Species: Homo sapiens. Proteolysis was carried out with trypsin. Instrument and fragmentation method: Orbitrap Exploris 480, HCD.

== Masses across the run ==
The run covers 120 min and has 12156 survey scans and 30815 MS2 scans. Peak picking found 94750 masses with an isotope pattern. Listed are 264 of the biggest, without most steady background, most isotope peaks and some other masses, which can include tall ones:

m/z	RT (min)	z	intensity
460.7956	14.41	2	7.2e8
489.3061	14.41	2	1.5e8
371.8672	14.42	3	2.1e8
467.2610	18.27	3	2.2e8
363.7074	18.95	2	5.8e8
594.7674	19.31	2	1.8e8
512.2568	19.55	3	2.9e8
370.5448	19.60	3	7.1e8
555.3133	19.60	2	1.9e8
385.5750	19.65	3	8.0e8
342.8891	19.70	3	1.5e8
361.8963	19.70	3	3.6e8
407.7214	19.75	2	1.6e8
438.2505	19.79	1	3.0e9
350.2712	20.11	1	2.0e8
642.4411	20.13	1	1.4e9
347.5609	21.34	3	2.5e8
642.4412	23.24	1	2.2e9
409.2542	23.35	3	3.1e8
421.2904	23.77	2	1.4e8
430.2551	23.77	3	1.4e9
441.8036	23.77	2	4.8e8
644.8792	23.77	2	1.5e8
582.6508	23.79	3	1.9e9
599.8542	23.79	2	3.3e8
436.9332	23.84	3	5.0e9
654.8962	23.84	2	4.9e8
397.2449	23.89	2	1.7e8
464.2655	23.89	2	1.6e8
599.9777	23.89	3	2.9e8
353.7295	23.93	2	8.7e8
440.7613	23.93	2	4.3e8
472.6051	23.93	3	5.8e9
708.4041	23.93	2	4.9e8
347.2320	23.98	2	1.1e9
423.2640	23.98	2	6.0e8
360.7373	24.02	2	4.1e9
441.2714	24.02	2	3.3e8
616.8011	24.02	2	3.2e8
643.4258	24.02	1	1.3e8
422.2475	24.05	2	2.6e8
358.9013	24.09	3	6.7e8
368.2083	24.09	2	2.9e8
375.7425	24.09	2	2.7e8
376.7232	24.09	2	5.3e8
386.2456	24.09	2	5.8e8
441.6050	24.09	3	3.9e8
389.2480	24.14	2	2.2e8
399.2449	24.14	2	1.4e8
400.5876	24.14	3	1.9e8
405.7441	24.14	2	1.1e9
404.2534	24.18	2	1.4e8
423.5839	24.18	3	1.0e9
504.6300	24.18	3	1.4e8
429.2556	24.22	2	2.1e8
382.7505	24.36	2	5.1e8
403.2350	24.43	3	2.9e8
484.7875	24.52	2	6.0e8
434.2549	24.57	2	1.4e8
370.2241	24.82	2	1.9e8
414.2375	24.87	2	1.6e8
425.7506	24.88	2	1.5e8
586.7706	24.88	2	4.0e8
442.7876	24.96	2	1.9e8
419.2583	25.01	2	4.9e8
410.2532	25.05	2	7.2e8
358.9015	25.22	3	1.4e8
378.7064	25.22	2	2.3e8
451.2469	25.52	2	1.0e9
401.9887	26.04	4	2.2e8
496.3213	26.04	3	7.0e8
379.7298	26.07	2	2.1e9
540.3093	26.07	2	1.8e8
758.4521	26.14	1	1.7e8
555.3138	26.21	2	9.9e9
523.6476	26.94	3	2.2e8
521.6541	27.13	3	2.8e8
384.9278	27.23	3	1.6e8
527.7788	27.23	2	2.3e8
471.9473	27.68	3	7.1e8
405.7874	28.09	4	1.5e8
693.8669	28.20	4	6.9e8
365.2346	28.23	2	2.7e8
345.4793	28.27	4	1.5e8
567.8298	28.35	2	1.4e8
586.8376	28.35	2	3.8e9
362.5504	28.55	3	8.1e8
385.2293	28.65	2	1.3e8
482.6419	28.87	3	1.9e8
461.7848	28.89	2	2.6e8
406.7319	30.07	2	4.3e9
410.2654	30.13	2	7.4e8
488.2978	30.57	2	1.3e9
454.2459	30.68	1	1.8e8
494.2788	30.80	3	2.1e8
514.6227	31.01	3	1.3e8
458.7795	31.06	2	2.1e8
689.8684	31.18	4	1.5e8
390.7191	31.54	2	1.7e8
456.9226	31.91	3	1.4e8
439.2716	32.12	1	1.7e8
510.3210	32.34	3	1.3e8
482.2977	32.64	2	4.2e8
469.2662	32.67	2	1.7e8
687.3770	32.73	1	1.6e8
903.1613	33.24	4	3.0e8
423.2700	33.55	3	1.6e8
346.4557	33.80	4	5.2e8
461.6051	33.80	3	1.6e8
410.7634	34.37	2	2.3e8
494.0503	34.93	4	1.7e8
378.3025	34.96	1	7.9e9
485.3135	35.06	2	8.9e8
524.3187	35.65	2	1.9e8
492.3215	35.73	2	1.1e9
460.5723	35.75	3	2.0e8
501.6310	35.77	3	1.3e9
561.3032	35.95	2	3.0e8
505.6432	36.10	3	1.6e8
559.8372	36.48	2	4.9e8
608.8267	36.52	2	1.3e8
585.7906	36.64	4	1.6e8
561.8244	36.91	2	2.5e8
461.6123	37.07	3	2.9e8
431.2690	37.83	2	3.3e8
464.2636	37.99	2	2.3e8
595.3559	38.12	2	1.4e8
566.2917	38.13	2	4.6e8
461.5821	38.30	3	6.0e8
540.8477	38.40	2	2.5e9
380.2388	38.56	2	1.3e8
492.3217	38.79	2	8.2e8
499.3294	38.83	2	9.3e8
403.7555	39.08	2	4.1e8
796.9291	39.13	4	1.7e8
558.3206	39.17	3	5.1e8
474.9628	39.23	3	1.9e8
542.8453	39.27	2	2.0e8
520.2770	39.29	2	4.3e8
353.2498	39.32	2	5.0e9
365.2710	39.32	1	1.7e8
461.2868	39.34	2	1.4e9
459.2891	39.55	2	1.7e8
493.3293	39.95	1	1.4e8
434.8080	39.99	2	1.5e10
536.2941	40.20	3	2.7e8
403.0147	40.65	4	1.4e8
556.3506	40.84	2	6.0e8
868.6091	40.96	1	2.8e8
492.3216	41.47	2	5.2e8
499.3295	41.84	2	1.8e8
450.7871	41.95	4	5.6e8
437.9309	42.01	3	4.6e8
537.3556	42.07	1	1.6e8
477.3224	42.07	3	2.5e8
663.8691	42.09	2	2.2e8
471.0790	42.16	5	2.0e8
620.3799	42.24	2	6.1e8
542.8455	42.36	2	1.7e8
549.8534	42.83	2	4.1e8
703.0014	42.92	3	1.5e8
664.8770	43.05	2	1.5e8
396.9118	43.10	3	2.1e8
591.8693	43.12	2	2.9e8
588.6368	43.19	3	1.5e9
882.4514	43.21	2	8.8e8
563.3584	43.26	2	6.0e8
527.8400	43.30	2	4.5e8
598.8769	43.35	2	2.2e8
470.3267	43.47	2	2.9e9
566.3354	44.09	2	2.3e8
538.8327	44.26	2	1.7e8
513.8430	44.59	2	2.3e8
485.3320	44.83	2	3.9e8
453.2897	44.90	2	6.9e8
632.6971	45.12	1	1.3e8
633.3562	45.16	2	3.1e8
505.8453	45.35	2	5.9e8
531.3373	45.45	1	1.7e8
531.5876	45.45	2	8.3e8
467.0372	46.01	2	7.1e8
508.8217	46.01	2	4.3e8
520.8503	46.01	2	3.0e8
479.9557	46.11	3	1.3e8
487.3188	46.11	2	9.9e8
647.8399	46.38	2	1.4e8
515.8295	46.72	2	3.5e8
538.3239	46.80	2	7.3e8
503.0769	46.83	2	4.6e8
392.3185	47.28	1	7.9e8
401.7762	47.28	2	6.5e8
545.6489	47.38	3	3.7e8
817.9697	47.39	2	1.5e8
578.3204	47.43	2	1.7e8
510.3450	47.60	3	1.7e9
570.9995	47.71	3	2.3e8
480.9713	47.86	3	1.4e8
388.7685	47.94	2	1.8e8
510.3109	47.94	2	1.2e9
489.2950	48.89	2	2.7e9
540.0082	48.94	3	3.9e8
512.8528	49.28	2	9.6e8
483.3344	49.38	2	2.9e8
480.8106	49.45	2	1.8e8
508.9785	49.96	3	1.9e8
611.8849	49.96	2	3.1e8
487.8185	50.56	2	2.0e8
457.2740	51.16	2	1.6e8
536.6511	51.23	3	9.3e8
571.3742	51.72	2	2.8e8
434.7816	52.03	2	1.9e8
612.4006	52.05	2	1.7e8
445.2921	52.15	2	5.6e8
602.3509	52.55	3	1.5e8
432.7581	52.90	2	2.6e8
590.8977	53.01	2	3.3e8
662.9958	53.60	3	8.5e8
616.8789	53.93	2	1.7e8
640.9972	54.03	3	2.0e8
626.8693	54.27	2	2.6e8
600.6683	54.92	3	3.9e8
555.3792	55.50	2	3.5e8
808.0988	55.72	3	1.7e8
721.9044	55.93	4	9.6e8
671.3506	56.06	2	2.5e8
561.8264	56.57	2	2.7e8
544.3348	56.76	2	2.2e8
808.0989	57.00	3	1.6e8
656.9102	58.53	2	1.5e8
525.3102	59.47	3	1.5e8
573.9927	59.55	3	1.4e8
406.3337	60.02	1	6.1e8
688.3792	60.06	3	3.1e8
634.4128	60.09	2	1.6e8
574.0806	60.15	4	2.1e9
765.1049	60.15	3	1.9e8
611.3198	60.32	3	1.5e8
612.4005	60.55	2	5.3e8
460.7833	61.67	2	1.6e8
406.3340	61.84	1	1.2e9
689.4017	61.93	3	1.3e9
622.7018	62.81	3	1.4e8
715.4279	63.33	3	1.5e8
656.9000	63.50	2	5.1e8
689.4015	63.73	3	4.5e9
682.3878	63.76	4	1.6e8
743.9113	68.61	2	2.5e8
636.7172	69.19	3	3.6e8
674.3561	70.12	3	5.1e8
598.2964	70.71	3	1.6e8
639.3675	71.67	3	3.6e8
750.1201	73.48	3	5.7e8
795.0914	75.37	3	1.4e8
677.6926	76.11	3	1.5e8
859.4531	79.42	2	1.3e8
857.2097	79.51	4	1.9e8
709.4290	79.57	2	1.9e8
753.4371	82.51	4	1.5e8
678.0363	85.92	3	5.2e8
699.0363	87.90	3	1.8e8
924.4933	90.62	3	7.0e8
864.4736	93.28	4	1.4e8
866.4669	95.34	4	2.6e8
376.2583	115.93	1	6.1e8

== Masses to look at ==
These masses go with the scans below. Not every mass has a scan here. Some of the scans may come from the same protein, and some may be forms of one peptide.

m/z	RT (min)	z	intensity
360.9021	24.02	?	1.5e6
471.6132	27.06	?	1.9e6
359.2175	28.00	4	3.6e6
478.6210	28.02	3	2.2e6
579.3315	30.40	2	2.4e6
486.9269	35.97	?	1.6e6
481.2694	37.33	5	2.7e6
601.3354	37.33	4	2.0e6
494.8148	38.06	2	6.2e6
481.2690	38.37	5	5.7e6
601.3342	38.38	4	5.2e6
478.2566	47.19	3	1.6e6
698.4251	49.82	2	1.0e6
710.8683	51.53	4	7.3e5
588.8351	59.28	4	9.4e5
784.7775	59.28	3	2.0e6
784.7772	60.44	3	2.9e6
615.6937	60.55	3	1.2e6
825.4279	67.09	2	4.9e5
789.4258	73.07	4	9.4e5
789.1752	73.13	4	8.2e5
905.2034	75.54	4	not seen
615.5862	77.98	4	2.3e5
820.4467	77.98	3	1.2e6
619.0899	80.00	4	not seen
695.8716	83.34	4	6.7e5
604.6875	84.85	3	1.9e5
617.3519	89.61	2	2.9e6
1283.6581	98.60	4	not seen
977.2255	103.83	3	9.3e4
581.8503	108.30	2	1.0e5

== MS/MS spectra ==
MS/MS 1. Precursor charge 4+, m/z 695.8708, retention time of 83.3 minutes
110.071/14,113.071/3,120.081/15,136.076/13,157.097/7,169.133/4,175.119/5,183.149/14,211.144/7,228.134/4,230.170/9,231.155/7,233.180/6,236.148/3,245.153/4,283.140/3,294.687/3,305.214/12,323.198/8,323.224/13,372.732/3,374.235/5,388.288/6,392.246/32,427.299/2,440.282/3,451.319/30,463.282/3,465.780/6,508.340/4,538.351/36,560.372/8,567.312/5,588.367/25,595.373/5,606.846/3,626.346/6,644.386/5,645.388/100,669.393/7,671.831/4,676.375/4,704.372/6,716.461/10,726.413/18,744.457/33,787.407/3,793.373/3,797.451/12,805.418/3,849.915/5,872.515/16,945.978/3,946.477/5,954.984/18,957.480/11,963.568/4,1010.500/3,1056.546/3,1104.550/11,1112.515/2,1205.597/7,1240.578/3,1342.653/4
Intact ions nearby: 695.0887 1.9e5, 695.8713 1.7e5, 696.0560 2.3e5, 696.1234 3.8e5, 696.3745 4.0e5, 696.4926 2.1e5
Candidates:
#1 [+304.2071]-SPVGVQPILNEHTFC[+57.0215]AGMSK[+304.2071] - confident
Peaks accounted for: 451.319 is y1+, 538.351 is y2+, 669.393 is y3+, 726.413 is y4+, 797.451 is y5+, 957.480 is y6+, 1104.550 is y7+, 1205.597 is y8+, 1342.653 is y9+, 671.831 is y9++, 793.373 is y11++, 849.915 is y12++, 954.984 is y14++, 392.246 is b1+, 588.367 is b3+, 645.388 is b4+, 744.457 is b5+, 872.515 is b6+, 1056.546 is b17++, 945.978 is y14-H2O++, 946.477 is y14-NH3++, 1010.500 is y15-NH3++, 560.372 is a3+, 716.461 is a5+, 157.097 is internal-VG, 183.149 is internal-PI-CO, 211.144 is internal-PI, 228.134 is internal-VQ, 567.312 is internal-PILNE, 704.372 is internal-PILNEH, 110.071 is H immonium, 120.081 is F immonium, 305.214 is cleaved tag

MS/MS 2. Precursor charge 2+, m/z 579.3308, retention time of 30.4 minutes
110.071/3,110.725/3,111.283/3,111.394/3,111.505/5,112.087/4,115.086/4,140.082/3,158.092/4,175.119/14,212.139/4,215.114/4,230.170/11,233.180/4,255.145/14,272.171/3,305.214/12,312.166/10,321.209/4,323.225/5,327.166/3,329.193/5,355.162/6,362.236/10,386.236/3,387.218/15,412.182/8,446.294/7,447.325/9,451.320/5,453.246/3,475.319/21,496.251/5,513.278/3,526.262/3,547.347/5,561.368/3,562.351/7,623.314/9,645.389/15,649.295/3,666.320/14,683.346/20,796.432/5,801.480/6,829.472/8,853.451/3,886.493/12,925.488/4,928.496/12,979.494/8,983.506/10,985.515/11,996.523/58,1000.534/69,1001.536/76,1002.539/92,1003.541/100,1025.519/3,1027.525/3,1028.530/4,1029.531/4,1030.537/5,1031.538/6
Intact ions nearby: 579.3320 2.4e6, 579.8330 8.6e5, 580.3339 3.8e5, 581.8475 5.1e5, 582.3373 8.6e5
Candidates:
#1 [+304.2071]-GLPGEAGPR - confident
Peaks accounted for: 175.119 is y1+, 272.171 is y2+, 329.193 is y3+, 683.346 is y7+, 796.432 is y8+, 362.236 is b1+, 475.319 is b2+, 829.472 is b6+, 886.493 is b7+, 158.092 is y1-NH3+, 255.145 is y2-NH3+, 312.166 is y3-NH3+, 666.320 is y7-NH3+, 447.325 is a2+, 801.480 is a6+, 112.087 is R-NH3 immonium, 305.214 is cleaved tag

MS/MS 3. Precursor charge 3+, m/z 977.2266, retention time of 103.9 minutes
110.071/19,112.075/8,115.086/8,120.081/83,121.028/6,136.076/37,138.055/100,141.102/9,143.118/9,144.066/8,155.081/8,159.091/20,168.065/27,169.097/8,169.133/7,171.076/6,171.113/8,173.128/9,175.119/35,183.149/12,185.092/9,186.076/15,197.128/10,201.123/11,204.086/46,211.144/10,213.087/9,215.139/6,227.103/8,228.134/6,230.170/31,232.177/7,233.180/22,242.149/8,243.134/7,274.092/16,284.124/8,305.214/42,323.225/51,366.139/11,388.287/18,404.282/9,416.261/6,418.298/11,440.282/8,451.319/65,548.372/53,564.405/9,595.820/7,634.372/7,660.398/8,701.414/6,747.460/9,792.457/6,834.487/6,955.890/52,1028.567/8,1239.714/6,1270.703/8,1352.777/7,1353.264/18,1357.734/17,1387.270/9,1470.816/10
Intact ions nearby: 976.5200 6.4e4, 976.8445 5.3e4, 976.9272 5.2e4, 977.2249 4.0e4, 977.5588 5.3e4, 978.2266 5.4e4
Candidates:
#1 [+304.2071]-M[+15.9949]ALEVYK[+304.2071]LSLEIEQLELQR - probable
Peaks accounted for: 175.119 is y1+, 416.261 is y3+, 1028.567 is y8+, 1270.703 is y10+, 1357.734 is y11+, 1470.816 is y12+, 1239.714 is y18++, 701.414 is b4-CH4SO+, 955.890 is parent-CH4SO+++, 136.076 is Y immonium, 305.214 is cleaved tag

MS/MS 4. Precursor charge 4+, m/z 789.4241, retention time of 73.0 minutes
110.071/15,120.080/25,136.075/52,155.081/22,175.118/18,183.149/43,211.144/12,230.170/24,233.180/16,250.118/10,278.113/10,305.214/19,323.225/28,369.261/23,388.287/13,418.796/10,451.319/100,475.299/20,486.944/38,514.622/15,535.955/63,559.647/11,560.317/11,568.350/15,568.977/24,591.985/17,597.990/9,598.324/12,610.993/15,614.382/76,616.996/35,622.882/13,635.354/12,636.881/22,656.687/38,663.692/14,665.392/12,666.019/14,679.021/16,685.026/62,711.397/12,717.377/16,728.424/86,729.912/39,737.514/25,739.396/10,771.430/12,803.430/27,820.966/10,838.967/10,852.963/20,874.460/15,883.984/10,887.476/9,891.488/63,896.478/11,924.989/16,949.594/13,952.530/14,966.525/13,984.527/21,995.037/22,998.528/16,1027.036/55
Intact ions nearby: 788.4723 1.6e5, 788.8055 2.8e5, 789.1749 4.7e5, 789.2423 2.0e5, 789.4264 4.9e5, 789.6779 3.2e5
Candidates:
#1 [+304.2071]-K[+304.2071]PDVSHGEM[+15.9949]VSGFGPIYNYK[+304.2071] at M+1 - confident
Peaks accounted for: 451.319 is y1+, 614.382 is y2+, 728.424 is y3+, 891.488 is y4+, 737.514 is b1+, 369.261 is b1++, 949.594 is b3+, 475.299 is b3++, 568.350 is b5++, 636.881 is b6++, 665.392 is b7++, 729.912 is b8++, 486.944 is b8+++, 803.430 is b9++, 535.955 is b9+++, 852.963 is b10++, 568.977 is b10+++, 896.478 is b11++, 597.990 is b11+++, 924.989 is b12++, 616.996 is b12+++, 998.528 is b13++, 666.019 is b13+++, 1027.036 is b14++, 685.026 is b14+++, 717.377 is b15+++, 711.397 is y3-NH3+, 874.460 is y4-NH3+, 887.476 is b11-H2O++, 155.081 is internal-GP, 183.149 is internal-PI-CO, 211.144 is internal-PI, 250.118 is internal-YN-CO, 278.113 is internal-YN, 110.071 is H immonium, 120.080 is F immonium, 136.075 is Y immonium, 305.214 is cleaved tag, 598.324 is b11+++ isotope

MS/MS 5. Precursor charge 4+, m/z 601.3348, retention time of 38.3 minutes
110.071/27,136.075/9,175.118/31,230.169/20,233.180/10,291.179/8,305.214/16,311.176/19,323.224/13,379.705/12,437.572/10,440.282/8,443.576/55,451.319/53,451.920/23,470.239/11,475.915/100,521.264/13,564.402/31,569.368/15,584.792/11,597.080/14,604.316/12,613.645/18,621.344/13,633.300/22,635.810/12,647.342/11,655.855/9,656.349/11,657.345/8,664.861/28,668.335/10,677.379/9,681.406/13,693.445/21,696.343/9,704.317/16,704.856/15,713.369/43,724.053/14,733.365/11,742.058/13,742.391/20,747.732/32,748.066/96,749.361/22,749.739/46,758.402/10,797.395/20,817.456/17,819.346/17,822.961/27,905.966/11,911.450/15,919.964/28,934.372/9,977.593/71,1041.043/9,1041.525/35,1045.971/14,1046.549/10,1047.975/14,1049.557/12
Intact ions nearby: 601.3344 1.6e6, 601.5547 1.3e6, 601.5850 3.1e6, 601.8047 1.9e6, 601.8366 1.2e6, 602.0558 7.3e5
Candidates:
#1 [+304.2071]-C[+57.0215]RHPGELRN[+0.9840]GQVEIK[+304.2071] - confident
Peaks accounted for: 451.319 is y1+, 564.402 is y2+, 693.445 is y3+, 977.593 is y6+, 681.406 is y9++, 822.961 is y12++, 621.344 is b2+, 311.176 is b2++, 758.402 is b3+, 379.705 is b3++, 1041.525 is b6+, 521.264 is b6++, 655.855 is b8++, 437.572 is b8+++, 713.369 is b9++, 475.915 is b9+++, 919.964 is b13++, 613.645 is b13+++, 604.316 is b2-NH3+, 647.342 is b8-NH3++, 704.856 is b9-NH3++, 733.365 is b10-NH3++, 797.395 is b11-NH3++, 911.450 is b13-NH3++, 597.080 is parent-NH3++++, 668.335 is internal-PGELRN[+0.9840], 110.071 is H immonium, 305.214 is cleaved tag

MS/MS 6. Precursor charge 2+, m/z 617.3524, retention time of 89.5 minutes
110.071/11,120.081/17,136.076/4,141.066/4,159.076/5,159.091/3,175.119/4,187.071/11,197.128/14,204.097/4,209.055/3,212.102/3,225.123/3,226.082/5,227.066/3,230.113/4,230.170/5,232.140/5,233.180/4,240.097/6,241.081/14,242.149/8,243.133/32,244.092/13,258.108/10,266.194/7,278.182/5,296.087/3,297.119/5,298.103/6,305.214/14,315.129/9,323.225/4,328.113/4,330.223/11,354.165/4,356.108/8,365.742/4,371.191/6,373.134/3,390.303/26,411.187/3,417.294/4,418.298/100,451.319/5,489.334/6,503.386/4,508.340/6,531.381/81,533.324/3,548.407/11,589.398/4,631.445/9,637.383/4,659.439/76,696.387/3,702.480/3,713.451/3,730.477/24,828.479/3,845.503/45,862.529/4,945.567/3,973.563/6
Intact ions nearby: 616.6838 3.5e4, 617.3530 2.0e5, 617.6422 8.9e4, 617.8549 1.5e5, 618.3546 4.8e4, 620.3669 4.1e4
Candidates:
#1 [+304.2071]-ILQADQEL - probable
Peaks accounted for: 418.298 is b1+, 531.381 is b2+, 659.439 is b3+, 730.477 is b4+, 845.503 is b5+, 973.563 is b6+, 243.133 is y2-H2O+, 371.191 is y3-H2O+, 713.451 is b4-NH3+, 828.479 is b5-NH3+, 390.303 is a1+, 503.386 is a2+, 631.445 is a3+, 702.480 is a4+, 945.567 is a6+, 159.076 is internal-AD-CO, 187.071 is internal-AD, 230.113 is internal-QE-CO, 240.097 is internal-QE-H2O, 242.149 is internal-LQ, 244.092 is internal-DQ, 258.108 is internal-QE, 315.129 is internal-QAD, 373.134 is internal-DQE, 305.214 is cleaved tag

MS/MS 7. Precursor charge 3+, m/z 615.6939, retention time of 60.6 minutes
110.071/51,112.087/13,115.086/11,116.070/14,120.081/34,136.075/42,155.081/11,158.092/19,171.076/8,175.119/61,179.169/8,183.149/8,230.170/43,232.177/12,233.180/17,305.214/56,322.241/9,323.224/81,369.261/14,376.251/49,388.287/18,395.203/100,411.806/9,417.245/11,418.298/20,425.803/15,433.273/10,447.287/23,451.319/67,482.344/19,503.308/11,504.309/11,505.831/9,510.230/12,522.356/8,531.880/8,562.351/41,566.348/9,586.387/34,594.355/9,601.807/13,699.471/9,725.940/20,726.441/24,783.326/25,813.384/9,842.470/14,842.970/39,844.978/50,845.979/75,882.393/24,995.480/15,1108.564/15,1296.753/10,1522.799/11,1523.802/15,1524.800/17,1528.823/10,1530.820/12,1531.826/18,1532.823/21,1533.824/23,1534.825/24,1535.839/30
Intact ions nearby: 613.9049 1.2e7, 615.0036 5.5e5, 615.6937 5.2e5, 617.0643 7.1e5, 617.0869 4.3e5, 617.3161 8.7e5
Candidates:
#1 [+304.2071]-K[+304.2071]LLVGSEDYGR - confident
Peaks accounted for: 175.119 is y1+, 395.203 is y3+, 510.230 is y4+, 783.326 is y7+, 882.393 is y8+, 995.480 is y9+, 1108.564 is y10+, 369.261 is b1++, 425.803 is b2++, 482.344 is b3++, 531.880 is b4++, 725.940 is b8++, 158.092 is y1-NH3+, 112.087 is R-NH3 immonium, 136.075 is Y immonium, 305.214 is cleaved tag, 726.441 is b8++ isotope

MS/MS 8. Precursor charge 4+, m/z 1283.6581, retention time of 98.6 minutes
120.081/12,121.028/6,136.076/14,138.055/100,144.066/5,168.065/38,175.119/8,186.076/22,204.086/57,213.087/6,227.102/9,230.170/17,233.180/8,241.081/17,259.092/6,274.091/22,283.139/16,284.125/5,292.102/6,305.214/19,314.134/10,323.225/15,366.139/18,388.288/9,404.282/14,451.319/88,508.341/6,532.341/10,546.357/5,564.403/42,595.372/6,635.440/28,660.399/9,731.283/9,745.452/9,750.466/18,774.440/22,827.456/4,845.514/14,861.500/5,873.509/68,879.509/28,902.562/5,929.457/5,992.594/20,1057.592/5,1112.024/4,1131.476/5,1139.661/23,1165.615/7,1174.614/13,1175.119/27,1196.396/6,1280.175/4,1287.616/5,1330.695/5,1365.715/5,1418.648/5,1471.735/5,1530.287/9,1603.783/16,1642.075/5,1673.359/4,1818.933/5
Candidates:
#1 [+304.2071]-VQQNVPSGTDTGDPQSK[+304.2071]PLGDWAAGTM[+15.9949]DPESSIFIEDAIK[+304.2071] at M+1 - possible
#2 [+304.2071]-VQQNVPSGTDTGDPQSK[+304.2071]PLGDW[+15.9949]AAGTMDPESSIFIEDAIK[+304.2071] at M+1 - unlikely
#3 [+304.2071]-VQQNVPSGTDTGDPQSK[+304.2071]PLGDWAAGTMDP[+15.9949]ESSIFIEDAIK[+304.2071] at M+1 - unlikely
These differ only in where the modification sits.
Fragments explained for the leading candidate: 451.319 is y1+, 564.403 is y2+, 635.440 is y3+, 750.466 is y4+, 879.509 is y5+, 992.594 is y6+, 1139.661 is y7+, 404.282 is b1+, 532.341 is b2+, 660.399 is b3+, 774.440 is b4+, 873.509 is b5+, 1057.592 is b7+, 1330.695 is b10+, 1603.783 is b13+, 1174.614 is b17++, 1365.715 is b21++, 861.500 is y5-H2O+, 1471.735 is b12-NH3+, 1165.615 is b17-H2O++, 845.514 is a5+, 213.087 is internal-DP, 227.102 is internal-PE, 314.134 is internal-PES, 745.452 is internal-PQSK[+304.2071], 120.081 is F immonium, 305.214 is cleaved tag, 1175.119 is b17++ isotope

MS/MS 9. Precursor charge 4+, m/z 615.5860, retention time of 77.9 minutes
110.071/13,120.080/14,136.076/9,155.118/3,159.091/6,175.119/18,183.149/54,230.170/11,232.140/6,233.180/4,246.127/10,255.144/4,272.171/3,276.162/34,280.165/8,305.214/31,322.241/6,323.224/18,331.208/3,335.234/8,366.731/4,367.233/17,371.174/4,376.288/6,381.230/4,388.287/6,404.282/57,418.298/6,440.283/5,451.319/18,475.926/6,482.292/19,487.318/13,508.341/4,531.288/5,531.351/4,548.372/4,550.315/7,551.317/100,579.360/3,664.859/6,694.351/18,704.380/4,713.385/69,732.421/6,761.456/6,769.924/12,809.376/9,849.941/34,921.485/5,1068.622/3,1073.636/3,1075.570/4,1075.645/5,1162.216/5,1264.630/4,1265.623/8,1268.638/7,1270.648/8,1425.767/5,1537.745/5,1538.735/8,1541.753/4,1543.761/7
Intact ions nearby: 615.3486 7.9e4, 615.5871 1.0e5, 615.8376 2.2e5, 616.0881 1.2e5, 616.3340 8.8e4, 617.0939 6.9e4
Candidates:
#1 [+304.2071]-VM[+15.9949]PIC[+57.0215]LPSK[+304.2071]DYAEVGR - confident
Peaks accounted for: 175.119 is y1+, 232.140 is y2+, 331.208 is y3+, 531.288 is y5+, 694.351 is y6+, 809.376 is y7+, 664.859 is y9++, 1425.767 is y10+, 713.385 is y10++, 475.926 is y10+++, 769.924 is y11++, 849.941 is y12++, 404.282 is b1+, 551.317 is b2+, 761.456 is b4+, 921.485 is b5+, 704.380 is y10-H2O++, 487.318 is b2-CH4SO+, 376.288 is a1+, 371.174 is internal-PIC[+57.0215], 732.421 is internal-PSK[+304.2071]D, 136.076 is Y immonium, 305.214 is cleaved tag

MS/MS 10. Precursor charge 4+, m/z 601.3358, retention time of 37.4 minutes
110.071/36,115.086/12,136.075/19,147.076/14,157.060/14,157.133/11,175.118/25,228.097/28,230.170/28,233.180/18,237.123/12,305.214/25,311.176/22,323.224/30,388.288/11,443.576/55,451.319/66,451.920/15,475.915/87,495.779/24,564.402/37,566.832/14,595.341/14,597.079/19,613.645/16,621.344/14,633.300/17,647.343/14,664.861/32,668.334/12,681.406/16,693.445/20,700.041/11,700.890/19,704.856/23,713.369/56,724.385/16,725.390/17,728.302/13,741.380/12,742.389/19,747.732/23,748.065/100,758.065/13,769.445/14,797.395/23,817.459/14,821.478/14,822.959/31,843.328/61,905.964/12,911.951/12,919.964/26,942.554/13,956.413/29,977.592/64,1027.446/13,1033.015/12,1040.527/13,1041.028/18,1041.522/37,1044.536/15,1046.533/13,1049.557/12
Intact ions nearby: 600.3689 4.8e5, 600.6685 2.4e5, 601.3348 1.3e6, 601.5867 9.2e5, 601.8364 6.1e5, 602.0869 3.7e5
The same precursor as scan 5. Shared peaks include that scan's b13++, b13+++, y1+, y2+, y3+, y6+, y9++ and y12++.
Candidates:
#1 [+304.2071]-C[+57.0215]RHPGELRN[+0.9840]GQVEIK[+304.2071] - confident
Peaks accounted for: 451.319 is y1+, 564.402 is y2+, 693.445 is y3+, 977.592 is y6+, 681.406 is y9++, 822.959 is y12++, 621.344 is b2+, 311.176 is b2++, 1041.522 is b6+, 713.369 is b9++, 475.915 is b9+++, 919.964 is b13++, 613.645 is b13+++, 741.380 is b3-NH3+, 647.343 is b8-NH3++, 704.856 is b9-NH3++, 797.395 is b11-NH3++, 597.079 is parent-NH3++++, 668.334 is internal-PGELRN[+0.9840], 110.071 is H immonium, 305.214 is cleaved tag

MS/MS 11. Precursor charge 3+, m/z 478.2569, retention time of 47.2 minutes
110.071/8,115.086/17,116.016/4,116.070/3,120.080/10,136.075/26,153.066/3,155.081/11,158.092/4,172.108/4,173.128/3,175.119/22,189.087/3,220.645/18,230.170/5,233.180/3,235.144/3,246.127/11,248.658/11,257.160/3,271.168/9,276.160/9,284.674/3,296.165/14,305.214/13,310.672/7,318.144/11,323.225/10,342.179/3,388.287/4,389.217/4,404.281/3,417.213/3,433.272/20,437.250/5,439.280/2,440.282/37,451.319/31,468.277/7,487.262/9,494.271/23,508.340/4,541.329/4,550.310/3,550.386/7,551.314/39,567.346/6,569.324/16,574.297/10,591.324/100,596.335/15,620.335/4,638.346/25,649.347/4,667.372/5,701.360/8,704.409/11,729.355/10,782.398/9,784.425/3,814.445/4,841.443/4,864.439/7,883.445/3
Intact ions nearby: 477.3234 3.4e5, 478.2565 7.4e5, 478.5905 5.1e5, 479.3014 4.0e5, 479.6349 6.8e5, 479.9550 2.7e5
Candidates:
#1 [+304.2071]-YTC[+57.0215]LPGYVR - confident
Peaks accounted for: 175.119 is y1+, 437.250 is y3+, 494.271 is y4+, 591.324 is y5+, 296.165 is y5++, 704.409 is y6+, 864.439 is y7+, 468.277 is b1+, 569.324 is b2+, 729.355 is b3+, 158.092 is y1-NH3+, 257.160 is y2-NH3+, 574.297 is y5-NH3+, 551.314 is b2-H2O+, 440.282 is a1+, 541.329 is a2+, 701.360 is a3+, 155.081 is internal-PG, 318.144 is internal-PGY, 417.213 is internal-PGYV, 136.075 is Y immonium, 305.214 is cleaved tag

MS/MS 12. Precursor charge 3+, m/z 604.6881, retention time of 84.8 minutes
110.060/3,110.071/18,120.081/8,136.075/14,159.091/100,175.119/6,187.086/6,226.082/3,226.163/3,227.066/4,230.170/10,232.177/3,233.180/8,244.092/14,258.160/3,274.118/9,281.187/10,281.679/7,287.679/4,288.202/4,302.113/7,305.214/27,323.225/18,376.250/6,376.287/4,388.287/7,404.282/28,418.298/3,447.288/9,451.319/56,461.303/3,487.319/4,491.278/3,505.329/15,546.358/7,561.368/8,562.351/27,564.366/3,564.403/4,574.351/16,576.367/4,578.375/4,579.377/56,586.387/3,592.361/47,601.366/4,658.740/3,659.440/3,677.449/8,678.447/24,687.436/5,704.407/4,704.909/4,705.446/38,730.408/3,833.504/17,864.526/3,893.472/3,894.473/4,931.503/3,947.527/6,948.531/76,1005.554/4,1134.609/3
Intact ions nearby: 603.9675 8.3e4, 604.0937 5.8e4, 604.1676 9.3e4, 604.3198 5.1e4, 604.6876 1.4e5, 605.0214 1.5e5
Candidates:
#1 [+304.2071]-VTSIQDWVQK[+304.2071] - confident
Peaks accounted for: 451.319 is y1+, 226.163 is y1++, 579.377 is y2+, 678.447 is y3+, 864.526 is y4+, 404.282 is b1+, 505.329 is b2+, 592.361 is b3+, 705.446 is b4+, 833.504 is b5+, 948.531 is b6+, 1134.609 is b7+, 561.368 is y2-H2O+, 562.351 is y2-NH3+, 281.679 is y2-NH3++, 487.319 is b2-H2O+, 574.351 is b3-H2O+, 687.436 is b4-H2O+, 931.503 is b6-NH3+, 376.287 is a1+, 564.366 is a3+, 677.449 is a4+, 244.092 is internal-QD, 274.118 is internal-DW-CO, 302.113 is internal-DW, 159.091 is W immonium, 305.214 is cleaved tag

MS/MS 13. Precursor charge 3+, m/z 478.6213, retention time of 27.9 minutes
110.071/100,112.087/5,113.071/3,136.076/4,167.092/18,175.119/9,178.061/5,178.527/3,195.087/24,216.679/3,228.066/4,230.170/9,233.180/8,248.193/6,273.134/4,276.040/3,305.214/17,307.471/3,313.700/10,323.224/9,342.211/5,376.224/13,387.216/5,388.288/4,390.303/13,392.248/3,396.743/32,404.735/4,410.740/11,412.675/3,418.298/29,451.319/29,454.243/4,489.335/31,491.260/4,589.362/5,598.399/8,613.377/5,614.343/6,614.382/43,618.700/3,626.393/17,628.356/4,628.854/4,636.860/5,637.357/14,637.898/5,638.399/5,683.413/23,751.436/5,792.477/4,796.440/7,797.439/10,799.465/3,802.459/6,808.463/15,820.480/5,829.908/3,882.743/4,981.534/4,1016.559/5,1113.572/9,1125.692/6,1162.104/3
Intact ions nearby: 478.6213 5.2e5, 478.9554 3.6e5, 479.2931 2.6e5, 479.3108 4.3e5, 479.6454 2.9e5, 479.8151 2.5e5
Candidates:
#1 [+304.2071]-IAHGHYK[+304.2071] - confident
Peaks accounted for: 451.319 is y1+, 614.382 is y2+, 751.436 is y3+, 376.224 is y3++, 808.463 is y4+, 404.735 is y4++, 1016.559 is y6+, 418.298 is b1+, 489.335 is b2+, 626.393 is b3+, 313.700 is b3++, 683.413 is b4+, 342.211 is b4++, 820.480 is b5+, 410.740 is b5++, 802.459 is b5-H2O+, 390.303 is a1+, 598.399 is a3+, 792.477 is a5+, 167.092 is internal-HG-CO, 195.087 is internal-HG, 110.071 is H immonium, 136.076 is Y immonium, 305.214 is cleaved tag

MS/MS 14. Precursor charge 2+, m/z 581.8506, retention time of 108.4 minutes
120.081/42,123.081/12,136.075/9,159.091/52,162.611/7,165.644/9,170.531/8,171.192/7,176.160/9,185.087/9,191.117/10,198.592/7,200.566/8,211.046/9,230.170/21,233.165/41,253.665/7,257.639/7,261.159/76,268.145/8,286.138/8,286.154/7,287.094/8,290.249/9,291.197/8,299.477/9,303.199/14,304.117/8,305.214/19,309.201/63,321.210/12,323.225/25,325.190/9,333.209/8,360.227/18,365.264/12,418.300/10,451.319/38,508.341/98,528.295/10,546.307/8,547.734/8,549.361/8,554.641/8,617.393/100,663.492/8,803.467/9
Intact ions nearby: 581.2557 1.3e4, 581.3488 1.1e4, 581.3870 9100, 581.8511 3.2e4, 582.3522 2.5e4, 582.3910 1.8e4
Candidates: unidentified

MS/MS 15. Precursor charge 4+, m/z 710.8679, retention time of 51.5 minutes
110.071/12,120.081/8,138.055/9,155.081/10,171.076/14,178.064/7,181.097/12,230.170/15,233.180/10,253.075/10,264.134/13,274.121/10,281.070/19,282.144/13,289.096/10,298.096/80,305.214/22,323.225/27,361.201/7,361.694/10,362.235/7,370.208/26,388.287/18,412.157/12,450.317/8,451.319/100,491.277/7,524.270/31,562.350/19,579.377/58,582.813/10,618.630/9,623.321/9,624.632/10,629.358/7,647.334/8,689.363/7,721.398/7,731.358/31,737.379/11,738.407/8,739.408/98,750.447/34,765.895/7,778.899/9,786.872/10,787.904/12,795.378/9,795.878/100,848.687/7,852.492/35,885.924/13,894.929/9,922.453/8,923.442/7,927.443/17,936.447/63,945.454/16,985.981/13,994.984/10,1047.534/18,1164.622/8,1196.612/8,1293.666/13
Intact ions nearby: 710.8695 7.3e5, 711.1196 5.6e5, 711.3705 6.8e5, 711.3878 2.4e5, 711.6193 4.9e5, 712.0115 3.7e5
Candidates:
#1 C[+57.0215]HPGYK[+304.2071]PTTDEPTTVIC[+57.0215]QK[+304.2071] - confident
Peaks accounted for: 451.319 is y1+, 579.377 is y2+, 739.408 is y3+, 370.208 is y3++, 852.492 is y4+, 298.096 is b2+, 1047.534 is b6+, 524.270 is b6++, 623.321 is b8++, 731.358 is b10++, 795.878 is b11++, 894.929 is b13++, 945.454 is b14++, 994.984 is b15++, 562.350 is y2-NH3+, 721.398 is y3-H2O+, 361.694 is y3-NH3++, 786.872 is b11-H2O++, 885.924 is b13-H2O++, 936.447 is b14-H2O++, 985.981 is b15-H2O++, 155.081 is internal-PG, 274.121 is internal-IC[+57.0215], 289.096 is internal-C[+57.0215]Q, 750.447 is internal-PGYK[+304.2071], 110.071 is H immonium, 305.214 is cleaved tag

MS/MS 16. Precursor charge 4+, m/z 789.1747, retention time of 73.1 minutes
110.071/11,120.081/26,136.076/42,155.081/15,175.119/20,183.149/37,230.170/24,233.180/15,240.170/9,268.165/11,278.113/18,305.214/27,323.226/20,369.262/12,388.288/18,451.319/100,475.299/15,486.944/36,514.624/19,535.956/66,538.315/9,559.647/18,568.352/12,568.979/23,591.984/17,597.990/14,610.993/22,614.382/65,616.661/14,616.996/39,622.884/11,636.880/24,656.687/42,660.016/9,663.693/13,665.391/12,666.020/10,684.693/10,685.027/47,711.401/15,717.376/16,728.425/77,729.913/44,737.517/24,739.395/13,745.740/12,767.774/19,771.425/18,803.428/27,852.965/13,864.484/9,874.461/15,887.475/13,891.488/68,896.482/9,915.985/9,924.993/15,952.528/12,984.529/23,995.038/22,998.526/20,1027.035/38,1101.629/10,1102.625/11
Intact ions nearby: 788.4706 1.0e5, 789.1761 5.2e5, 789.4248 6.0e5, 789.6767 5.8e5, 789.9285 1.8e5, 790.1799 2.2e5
Candidates:
#1 [+304.2071]-K[+304.2071]PDVSHGEM[+15.9949]VSGFGPIYNYK[+304.2071] - confident
Peaks accounted for: 451.319 is y1+, 614.382 is y2+, 728.425 is y3+, 891.488 is y4+, 1101.629 is y6+, 737.517 is b1+, 369.262 is b1++, 475.299 is b3++, 568.352 is b5++, 636.880 is b6++, 665.391 is b7++, 729.913 is b8++, 486.944 is b8+++, 803.428 is b9++, 535.956 is b9+++, 852.965 is b10++, 568.979 is b10+++, 896.482 is b11++, 597.990 is b11+++, 924.993 is b12++, 616.996 is b12+++, 998.526 is b13++, 666.020 is b13+++, 1027.035 is b14++, 685.027 is b14+++, 717.376 is b15+++, 711.401 is y3-NH3+, 874.461 is y4-NH3+, 887.475 is b11-H2O++, 915.985 is b12-H2O++, 155.081 is internal-GP, 268.165 is internal-GPI, 278.113 is internal-YN, 110.071 is H immonium, 120.081 is F immonium, 136.076 is Y immonium, 305.214 is cleaved tag, 1102.625 is y6+ isotope

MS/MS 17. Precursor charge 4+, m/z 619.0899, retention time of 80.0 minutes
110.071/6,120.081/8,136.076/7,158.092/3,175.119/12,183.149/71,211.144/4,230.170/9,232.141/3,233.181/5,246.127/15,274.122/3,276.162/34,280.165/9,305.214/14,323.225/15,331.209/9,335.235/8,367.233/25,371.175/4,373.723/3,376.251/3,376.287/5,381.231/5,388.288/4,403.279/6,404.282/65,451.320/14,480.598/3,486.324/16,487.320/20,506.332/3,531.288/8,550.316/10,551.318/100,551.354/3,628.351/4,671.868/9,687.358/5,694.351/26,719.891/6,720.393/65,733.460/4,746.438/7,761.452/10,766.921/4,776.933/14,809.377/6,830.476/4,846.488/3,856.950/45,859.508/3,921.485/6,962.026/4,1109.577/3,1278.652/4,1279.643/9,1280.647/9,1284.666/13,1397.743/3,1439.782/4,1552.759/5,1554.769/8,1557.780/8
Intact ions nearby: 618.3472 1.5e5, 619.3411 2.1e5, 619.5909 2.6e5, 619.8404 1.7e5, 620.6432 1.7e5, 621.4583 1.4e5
Candidates: unidentified

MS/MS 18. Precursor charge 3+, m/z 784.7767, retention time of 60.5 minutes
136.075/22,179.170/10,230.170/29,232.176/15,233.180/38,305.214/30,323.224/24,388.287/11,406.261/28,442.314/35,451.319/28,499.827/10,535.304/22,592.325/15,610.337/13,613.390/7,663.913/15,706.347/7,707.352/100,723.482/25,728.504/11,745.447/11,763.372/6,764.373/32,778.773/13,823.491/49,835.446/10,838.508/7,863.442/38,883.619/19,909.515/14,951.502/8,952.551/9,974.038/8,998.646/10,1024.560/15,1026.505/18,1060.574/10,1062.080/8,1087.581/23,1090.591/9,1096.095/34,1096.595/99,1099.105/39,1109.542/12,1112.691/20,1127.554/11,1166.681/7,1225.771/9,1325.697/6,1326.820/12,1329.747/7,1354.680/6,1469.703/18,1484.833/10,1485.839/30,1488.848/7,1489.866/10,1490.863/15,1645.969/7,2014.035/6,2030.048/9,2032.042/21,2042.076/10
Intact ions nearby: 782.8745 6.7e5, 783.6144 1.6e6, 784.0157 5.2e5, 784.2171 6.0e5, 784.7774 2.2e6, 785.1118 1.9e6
Candidates:
#1 [+304.2071]-TEGDGVYTLNDK[+304.2071]K[+304.2071] - confident
Peaks accounted for: 451.319 is y1+, 883.619 is y2+, 442.314 is y2++, 998.646 is y3+, 499.827 is y3++, 1112.691 is y4+, 1225.771 is y5+, 613.390 is y5++, 1326.820 is y6+, 663.913 is y6++, 745.447 is y7++, 1645.969 is y9+, 823.491 is y9++, 909.515 is y11++, 974.038 is y12++, 406.261 is b1+, 535.304 is b2+, 592.325 is b3+, 707.352 is b4+, 764.373 is b5+, 863.442 is b6+, 1026.505 is b7+, 1127.554 is b8+, 1354.680 is b10+, 1469.703 is b11+, 951.502 is b12++, 1109.542 is b8-H2O+, 835.446 is a6+, 778.773 is parent-H2O+++, 136.075 is Y immonium, 305.214 is cleaved tag

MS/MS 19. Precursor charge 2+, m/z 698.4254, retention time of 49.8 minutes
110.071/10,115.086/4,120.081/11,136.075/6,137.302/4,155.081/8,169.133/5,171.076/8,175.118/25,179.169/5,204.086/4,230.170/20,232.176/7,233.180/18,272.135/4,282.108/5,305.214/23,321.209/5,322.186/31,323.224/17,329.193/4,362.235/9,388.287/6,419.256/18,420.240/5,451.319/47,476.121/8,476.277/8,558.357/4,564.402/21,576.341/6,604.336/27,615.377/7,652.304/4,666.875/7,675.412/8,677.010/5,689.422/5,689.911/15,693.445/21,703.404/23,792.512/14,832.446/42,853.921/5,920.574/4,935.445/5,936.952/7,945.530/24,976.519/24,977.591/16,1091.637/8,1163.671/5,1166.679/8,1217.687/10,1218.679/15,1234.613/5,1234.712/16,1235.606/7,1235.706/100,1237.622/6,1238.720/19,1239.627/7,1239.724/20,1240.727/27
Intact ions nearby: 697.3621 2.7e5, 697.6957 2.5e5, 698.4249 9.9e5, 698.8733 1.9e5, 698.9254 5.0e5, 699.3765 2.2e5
Compared with scan 5, the neutral mass is about 1006.47 Da lighter. Recurring here: scan 5's y1+, y2+, y3+ and y6+.
Candidates:
#1 [+304.2071]-NGQVEIK[+304.2071] - confident
Peaks accounted for: 451.319 is y1+, 564.402 is y2+, 693.445 is y3+, 792.512 is y4+, 920.574 is y5+, 977.591 is y6+, 419.256 is b1+, 476.277 is b2+, 604.336 is b3+, 703.404 is b4+, 832.446 is b5+, 945.530 is b6+, 576.341 is a3+, 675.412 is a4+, 689.422 is parent-H2O++, 689.911 is parent-NH3++, 305.214 is cleaved tag

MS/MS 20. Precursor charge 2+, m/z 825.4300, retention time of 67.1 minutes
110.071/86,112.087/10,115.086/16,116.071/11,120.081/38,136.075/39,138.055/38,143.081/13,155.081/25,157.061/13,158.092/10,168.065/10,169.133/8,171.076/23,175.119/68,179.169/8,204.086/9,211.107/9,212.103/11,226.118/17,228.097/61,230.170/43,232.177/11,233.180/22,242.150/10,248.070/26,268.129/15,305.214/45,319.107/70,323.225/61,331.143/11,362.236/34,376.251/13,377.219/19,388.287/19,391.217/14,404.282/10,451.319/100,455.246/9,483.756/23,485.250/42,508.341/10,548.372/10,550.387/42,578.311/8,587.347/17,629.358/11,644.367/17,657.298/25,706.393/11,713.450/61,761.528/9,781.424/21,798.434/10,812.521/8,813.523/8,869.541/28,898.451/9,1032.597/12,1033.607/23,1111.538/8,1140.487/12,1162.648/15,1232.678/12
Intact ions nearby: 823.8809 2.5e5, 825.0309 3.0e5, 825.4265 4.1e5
Candidates:
#1 SC[+57.0215]AVAEYGVYVK[+304.2071] - confident
Peaks accounted for: 451.319 is y1+, 550.387 is y2+, 713.450 is y3+, 812.521 is y4+, 869.541 is y5+, 1032.597 is y6+, 1232.678 is y8+, 248.070 is b2+, 319.107 is b3+, 242.150 is internal-AVA, 331.143 is internal-C[+57.0215]AV, 136.075 is Y immonium, 305.214 is cleaved tag, 813.523 is y4+ isotope

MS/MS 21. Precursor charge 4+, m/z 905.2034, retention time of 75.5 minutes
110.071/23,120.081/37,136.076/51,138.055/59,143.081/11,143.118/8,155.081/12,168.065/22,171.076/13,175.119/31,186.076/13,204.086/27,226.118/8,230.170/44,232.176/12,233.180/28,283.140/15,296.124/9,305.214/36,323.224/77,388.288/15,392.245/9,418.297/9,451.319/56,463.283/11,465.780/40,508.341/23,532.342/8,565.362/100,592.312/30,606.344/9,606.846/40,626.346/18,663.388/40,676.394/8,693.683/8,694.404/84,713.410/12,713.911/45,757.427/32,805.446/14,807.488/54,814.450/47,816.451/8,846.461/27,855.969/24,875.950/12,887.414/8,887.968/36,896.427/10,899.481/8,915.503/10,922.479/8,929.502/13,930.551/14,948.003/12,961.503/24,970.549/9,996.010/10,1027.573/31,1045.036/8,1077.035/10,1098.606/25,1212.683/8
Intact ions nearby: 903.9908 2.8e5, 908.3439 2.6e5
Candidates: unknown

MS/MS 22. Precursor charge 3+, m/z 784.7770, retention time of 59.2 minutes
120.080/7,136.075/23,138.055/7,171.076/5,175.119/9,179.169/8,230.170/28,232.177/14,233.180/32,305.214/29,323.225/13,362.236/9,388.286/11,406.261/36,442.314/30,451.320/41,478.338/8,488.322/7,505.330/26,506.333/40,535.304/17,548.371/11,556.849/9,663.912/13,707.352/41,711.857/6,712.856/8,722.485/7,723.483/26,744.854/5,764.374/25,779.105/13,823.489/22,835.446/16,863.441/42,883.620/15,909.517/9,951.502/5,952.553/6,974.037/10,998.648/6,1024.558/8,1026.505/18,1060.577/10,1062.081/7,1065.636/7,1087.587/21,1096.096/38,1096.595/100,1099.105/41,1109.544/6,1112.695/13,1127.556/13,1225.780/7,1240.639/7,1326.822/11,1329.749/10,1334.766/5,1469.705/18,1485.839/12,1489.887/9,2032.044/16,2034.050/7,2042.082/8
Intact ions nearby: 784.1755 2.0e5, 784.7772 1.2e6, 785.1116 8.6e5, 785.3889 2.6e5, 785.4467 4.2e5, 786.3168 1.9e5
Same precursor as scan 18. Shared peaks include that scan's y3+, y4+, y5+, y6+, y6++, y9++, y11++ and y12++.
Candidates:
#1 [+304.2071]-TEGDGVYTLNDK[+304.2071]K[+304.2071] - confident
Peaks accounted for: 451.320 is y1+, 883.620 is y2+, 442.314 is y2++, 998.648 is y3+, 1112.695 is y4+, 556.849 is y4++, 1225.780 is y5+, 1326.822 is y6+, 663.912 is y6++, 1489.887 is y7+, 823.489 is y9++, 909.517 is y11++, 974.037 is y12++, 406.261 is b1+, 535.304 is b2+, 707.352 is b4+, 764.374 is b5+, 863.441 is b6+, 1026.505 is b7+, 1127.556 is b8+, 1240.639 is b9+, 1469.705 is b11+, 951.502 is b12++, 1109.544 is b8-H2O+, 835.446 is a6+, 779.105 is parent-NH3+++, 136.075 is Y immonium, 305.214 is cleaved tag

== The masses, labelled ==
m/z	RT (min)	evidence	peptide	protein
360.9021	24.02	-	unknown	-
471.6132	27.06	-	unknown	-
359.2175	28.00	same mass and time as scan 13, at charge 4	[+304.2071]-IAHGHYK[+304.2071]	C4BPA
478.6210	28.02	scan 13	[+304.2071]-IAHGHYK[+304.2071]	C4BPA
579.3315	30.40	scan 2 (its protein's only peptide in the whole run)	[+304.2071]-GLPGEAGPR	COL11A1 (rests on one peptide)
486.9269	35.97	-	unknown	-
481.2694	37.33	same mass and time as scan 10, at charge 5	[+304.2071]-C[+57.0215]RHPGELRN[+0.9840]GQVEIK[+304.2071]	C4BPA
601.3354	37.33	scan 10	[+304.2071]-C[+57.0215]RHPGELRN[+0.9840]GQVEIK[+304.2071]	C4BPA
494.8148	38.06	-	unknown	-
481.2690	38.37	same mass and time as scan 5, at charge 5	[+304.2071]-C[+57.0215]RHPGELRN[+0.9840]GQVEIK[+304.2071]	C4BPA
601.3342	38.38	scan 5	[+304.2071]-C[+57.0215]RHPGELRN[+0.9840]GQVEIK[+304.2071]	C4BPA
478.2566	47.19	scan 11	[+304.2071]-YTC[+57.0215]LPGYVR	C4BPA
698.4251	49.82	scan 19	[+304.2071]-NGQVEIK[+304.2071]	C4BPA
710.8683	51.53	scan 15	C[+57.0215]HPGYK[+304.2071]PTTDEPTTVIC[+57.0215]QK[+304.2071]	C4BPA
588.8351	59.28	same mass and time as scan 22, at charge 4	[+304.2071]-TEGDGVYTLNDK[+304.2071]K[+304.2071]	HP (or a close relative)
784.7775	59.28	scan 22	[+304.2071]-TEGDGVYTLNDK[+304.2071]K[+304.2071]	HP (or a close relative)
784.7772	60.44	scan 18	[+304.2071]-TEGDGVYTLNDK[+304.2071]K[+304.2071]	HP (or a close relative)
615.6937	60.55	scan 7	[+304.2071]-K[+304.2071]LLVGSEDYGR	SPTAN1
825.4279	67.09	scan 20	SC[+57.0215]AVAEYGVYVK[+304.2071]	HP (or a close relative)
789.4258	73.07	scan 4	[+304.2071]-K[+304.2071]PDVSHGEM[+15.9949]VSGFGPIYNYK[+304.2071] at M+1	C4BPA
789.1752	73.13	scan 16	[+304.2071]-K[+304.2071]PDVSHGEM[+15.9949]VSGFGPIYNYK[+304.2071]	C4BPA
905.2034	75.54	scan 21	unknown	-
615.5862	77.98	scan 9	[+304.2071]-VM[+15.9949]PIC[+57.0215]LPSK[+304.2071]DYAEVGR	HP
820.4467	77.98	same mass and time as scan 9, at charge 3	[+304.2071]-VM[+15.9949]PIC[+57.0215]LPSK[+304.2071]DYAEVGR	HP
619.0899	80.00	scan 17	unknown	-
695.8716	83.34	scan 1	[+304.2071]-SPVGVQPILNEHTFC[+57.0215]AGMSK[+304.2071]	HP
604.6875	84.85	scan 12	[+304.2071]-VTSIQDWVQK[+304.2071]	HP
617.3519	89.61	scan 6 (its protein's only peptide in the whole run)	[+304.2071]-ILQADQEL	APOL1 (rests on one peptide)
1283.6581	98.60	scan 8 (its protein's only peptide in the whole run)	[+304.2071]-VQQNVPSGTDTGDPQSK[+304.2071]PLGDWAAGTM[+15.9949]DPESSIFIEDAIK[+304.2071] at M+1 (site uncertain)	APOL1 (rests on one peptide)
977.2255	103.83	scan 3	[+304.2071]-M[+15.9949]ALEVYK[+304.2071]LSLEIEQLELQR	C4BPA
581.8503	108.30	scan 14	unknown	-

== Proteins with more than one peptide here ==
- Scans 1, 9, 12, 18, 20 and 22: 5 peptides of Haptoglobin (HP, P00738). These scans cover residues 60-72, 262-277, 326-345 and 380-401 of its 406 residues. 2 of the peptides could also come from a close relative.
- Scans 3, 4, 5, 10, 11, 13, 15, 16 and 19: 7 peptides of C4b-binding protein alpha chain (C4BPA, P04003). These scans cover residues 79-87, 113-127, 241-260, 332-350, 432-438 and 567-585 of its 597 residues.
- Scans 6 and 8: 2 peptides of Apolipoprotein L1 (APOL1, O14791). These scans cover residues 34-73 and 391-398 of its 398 residues.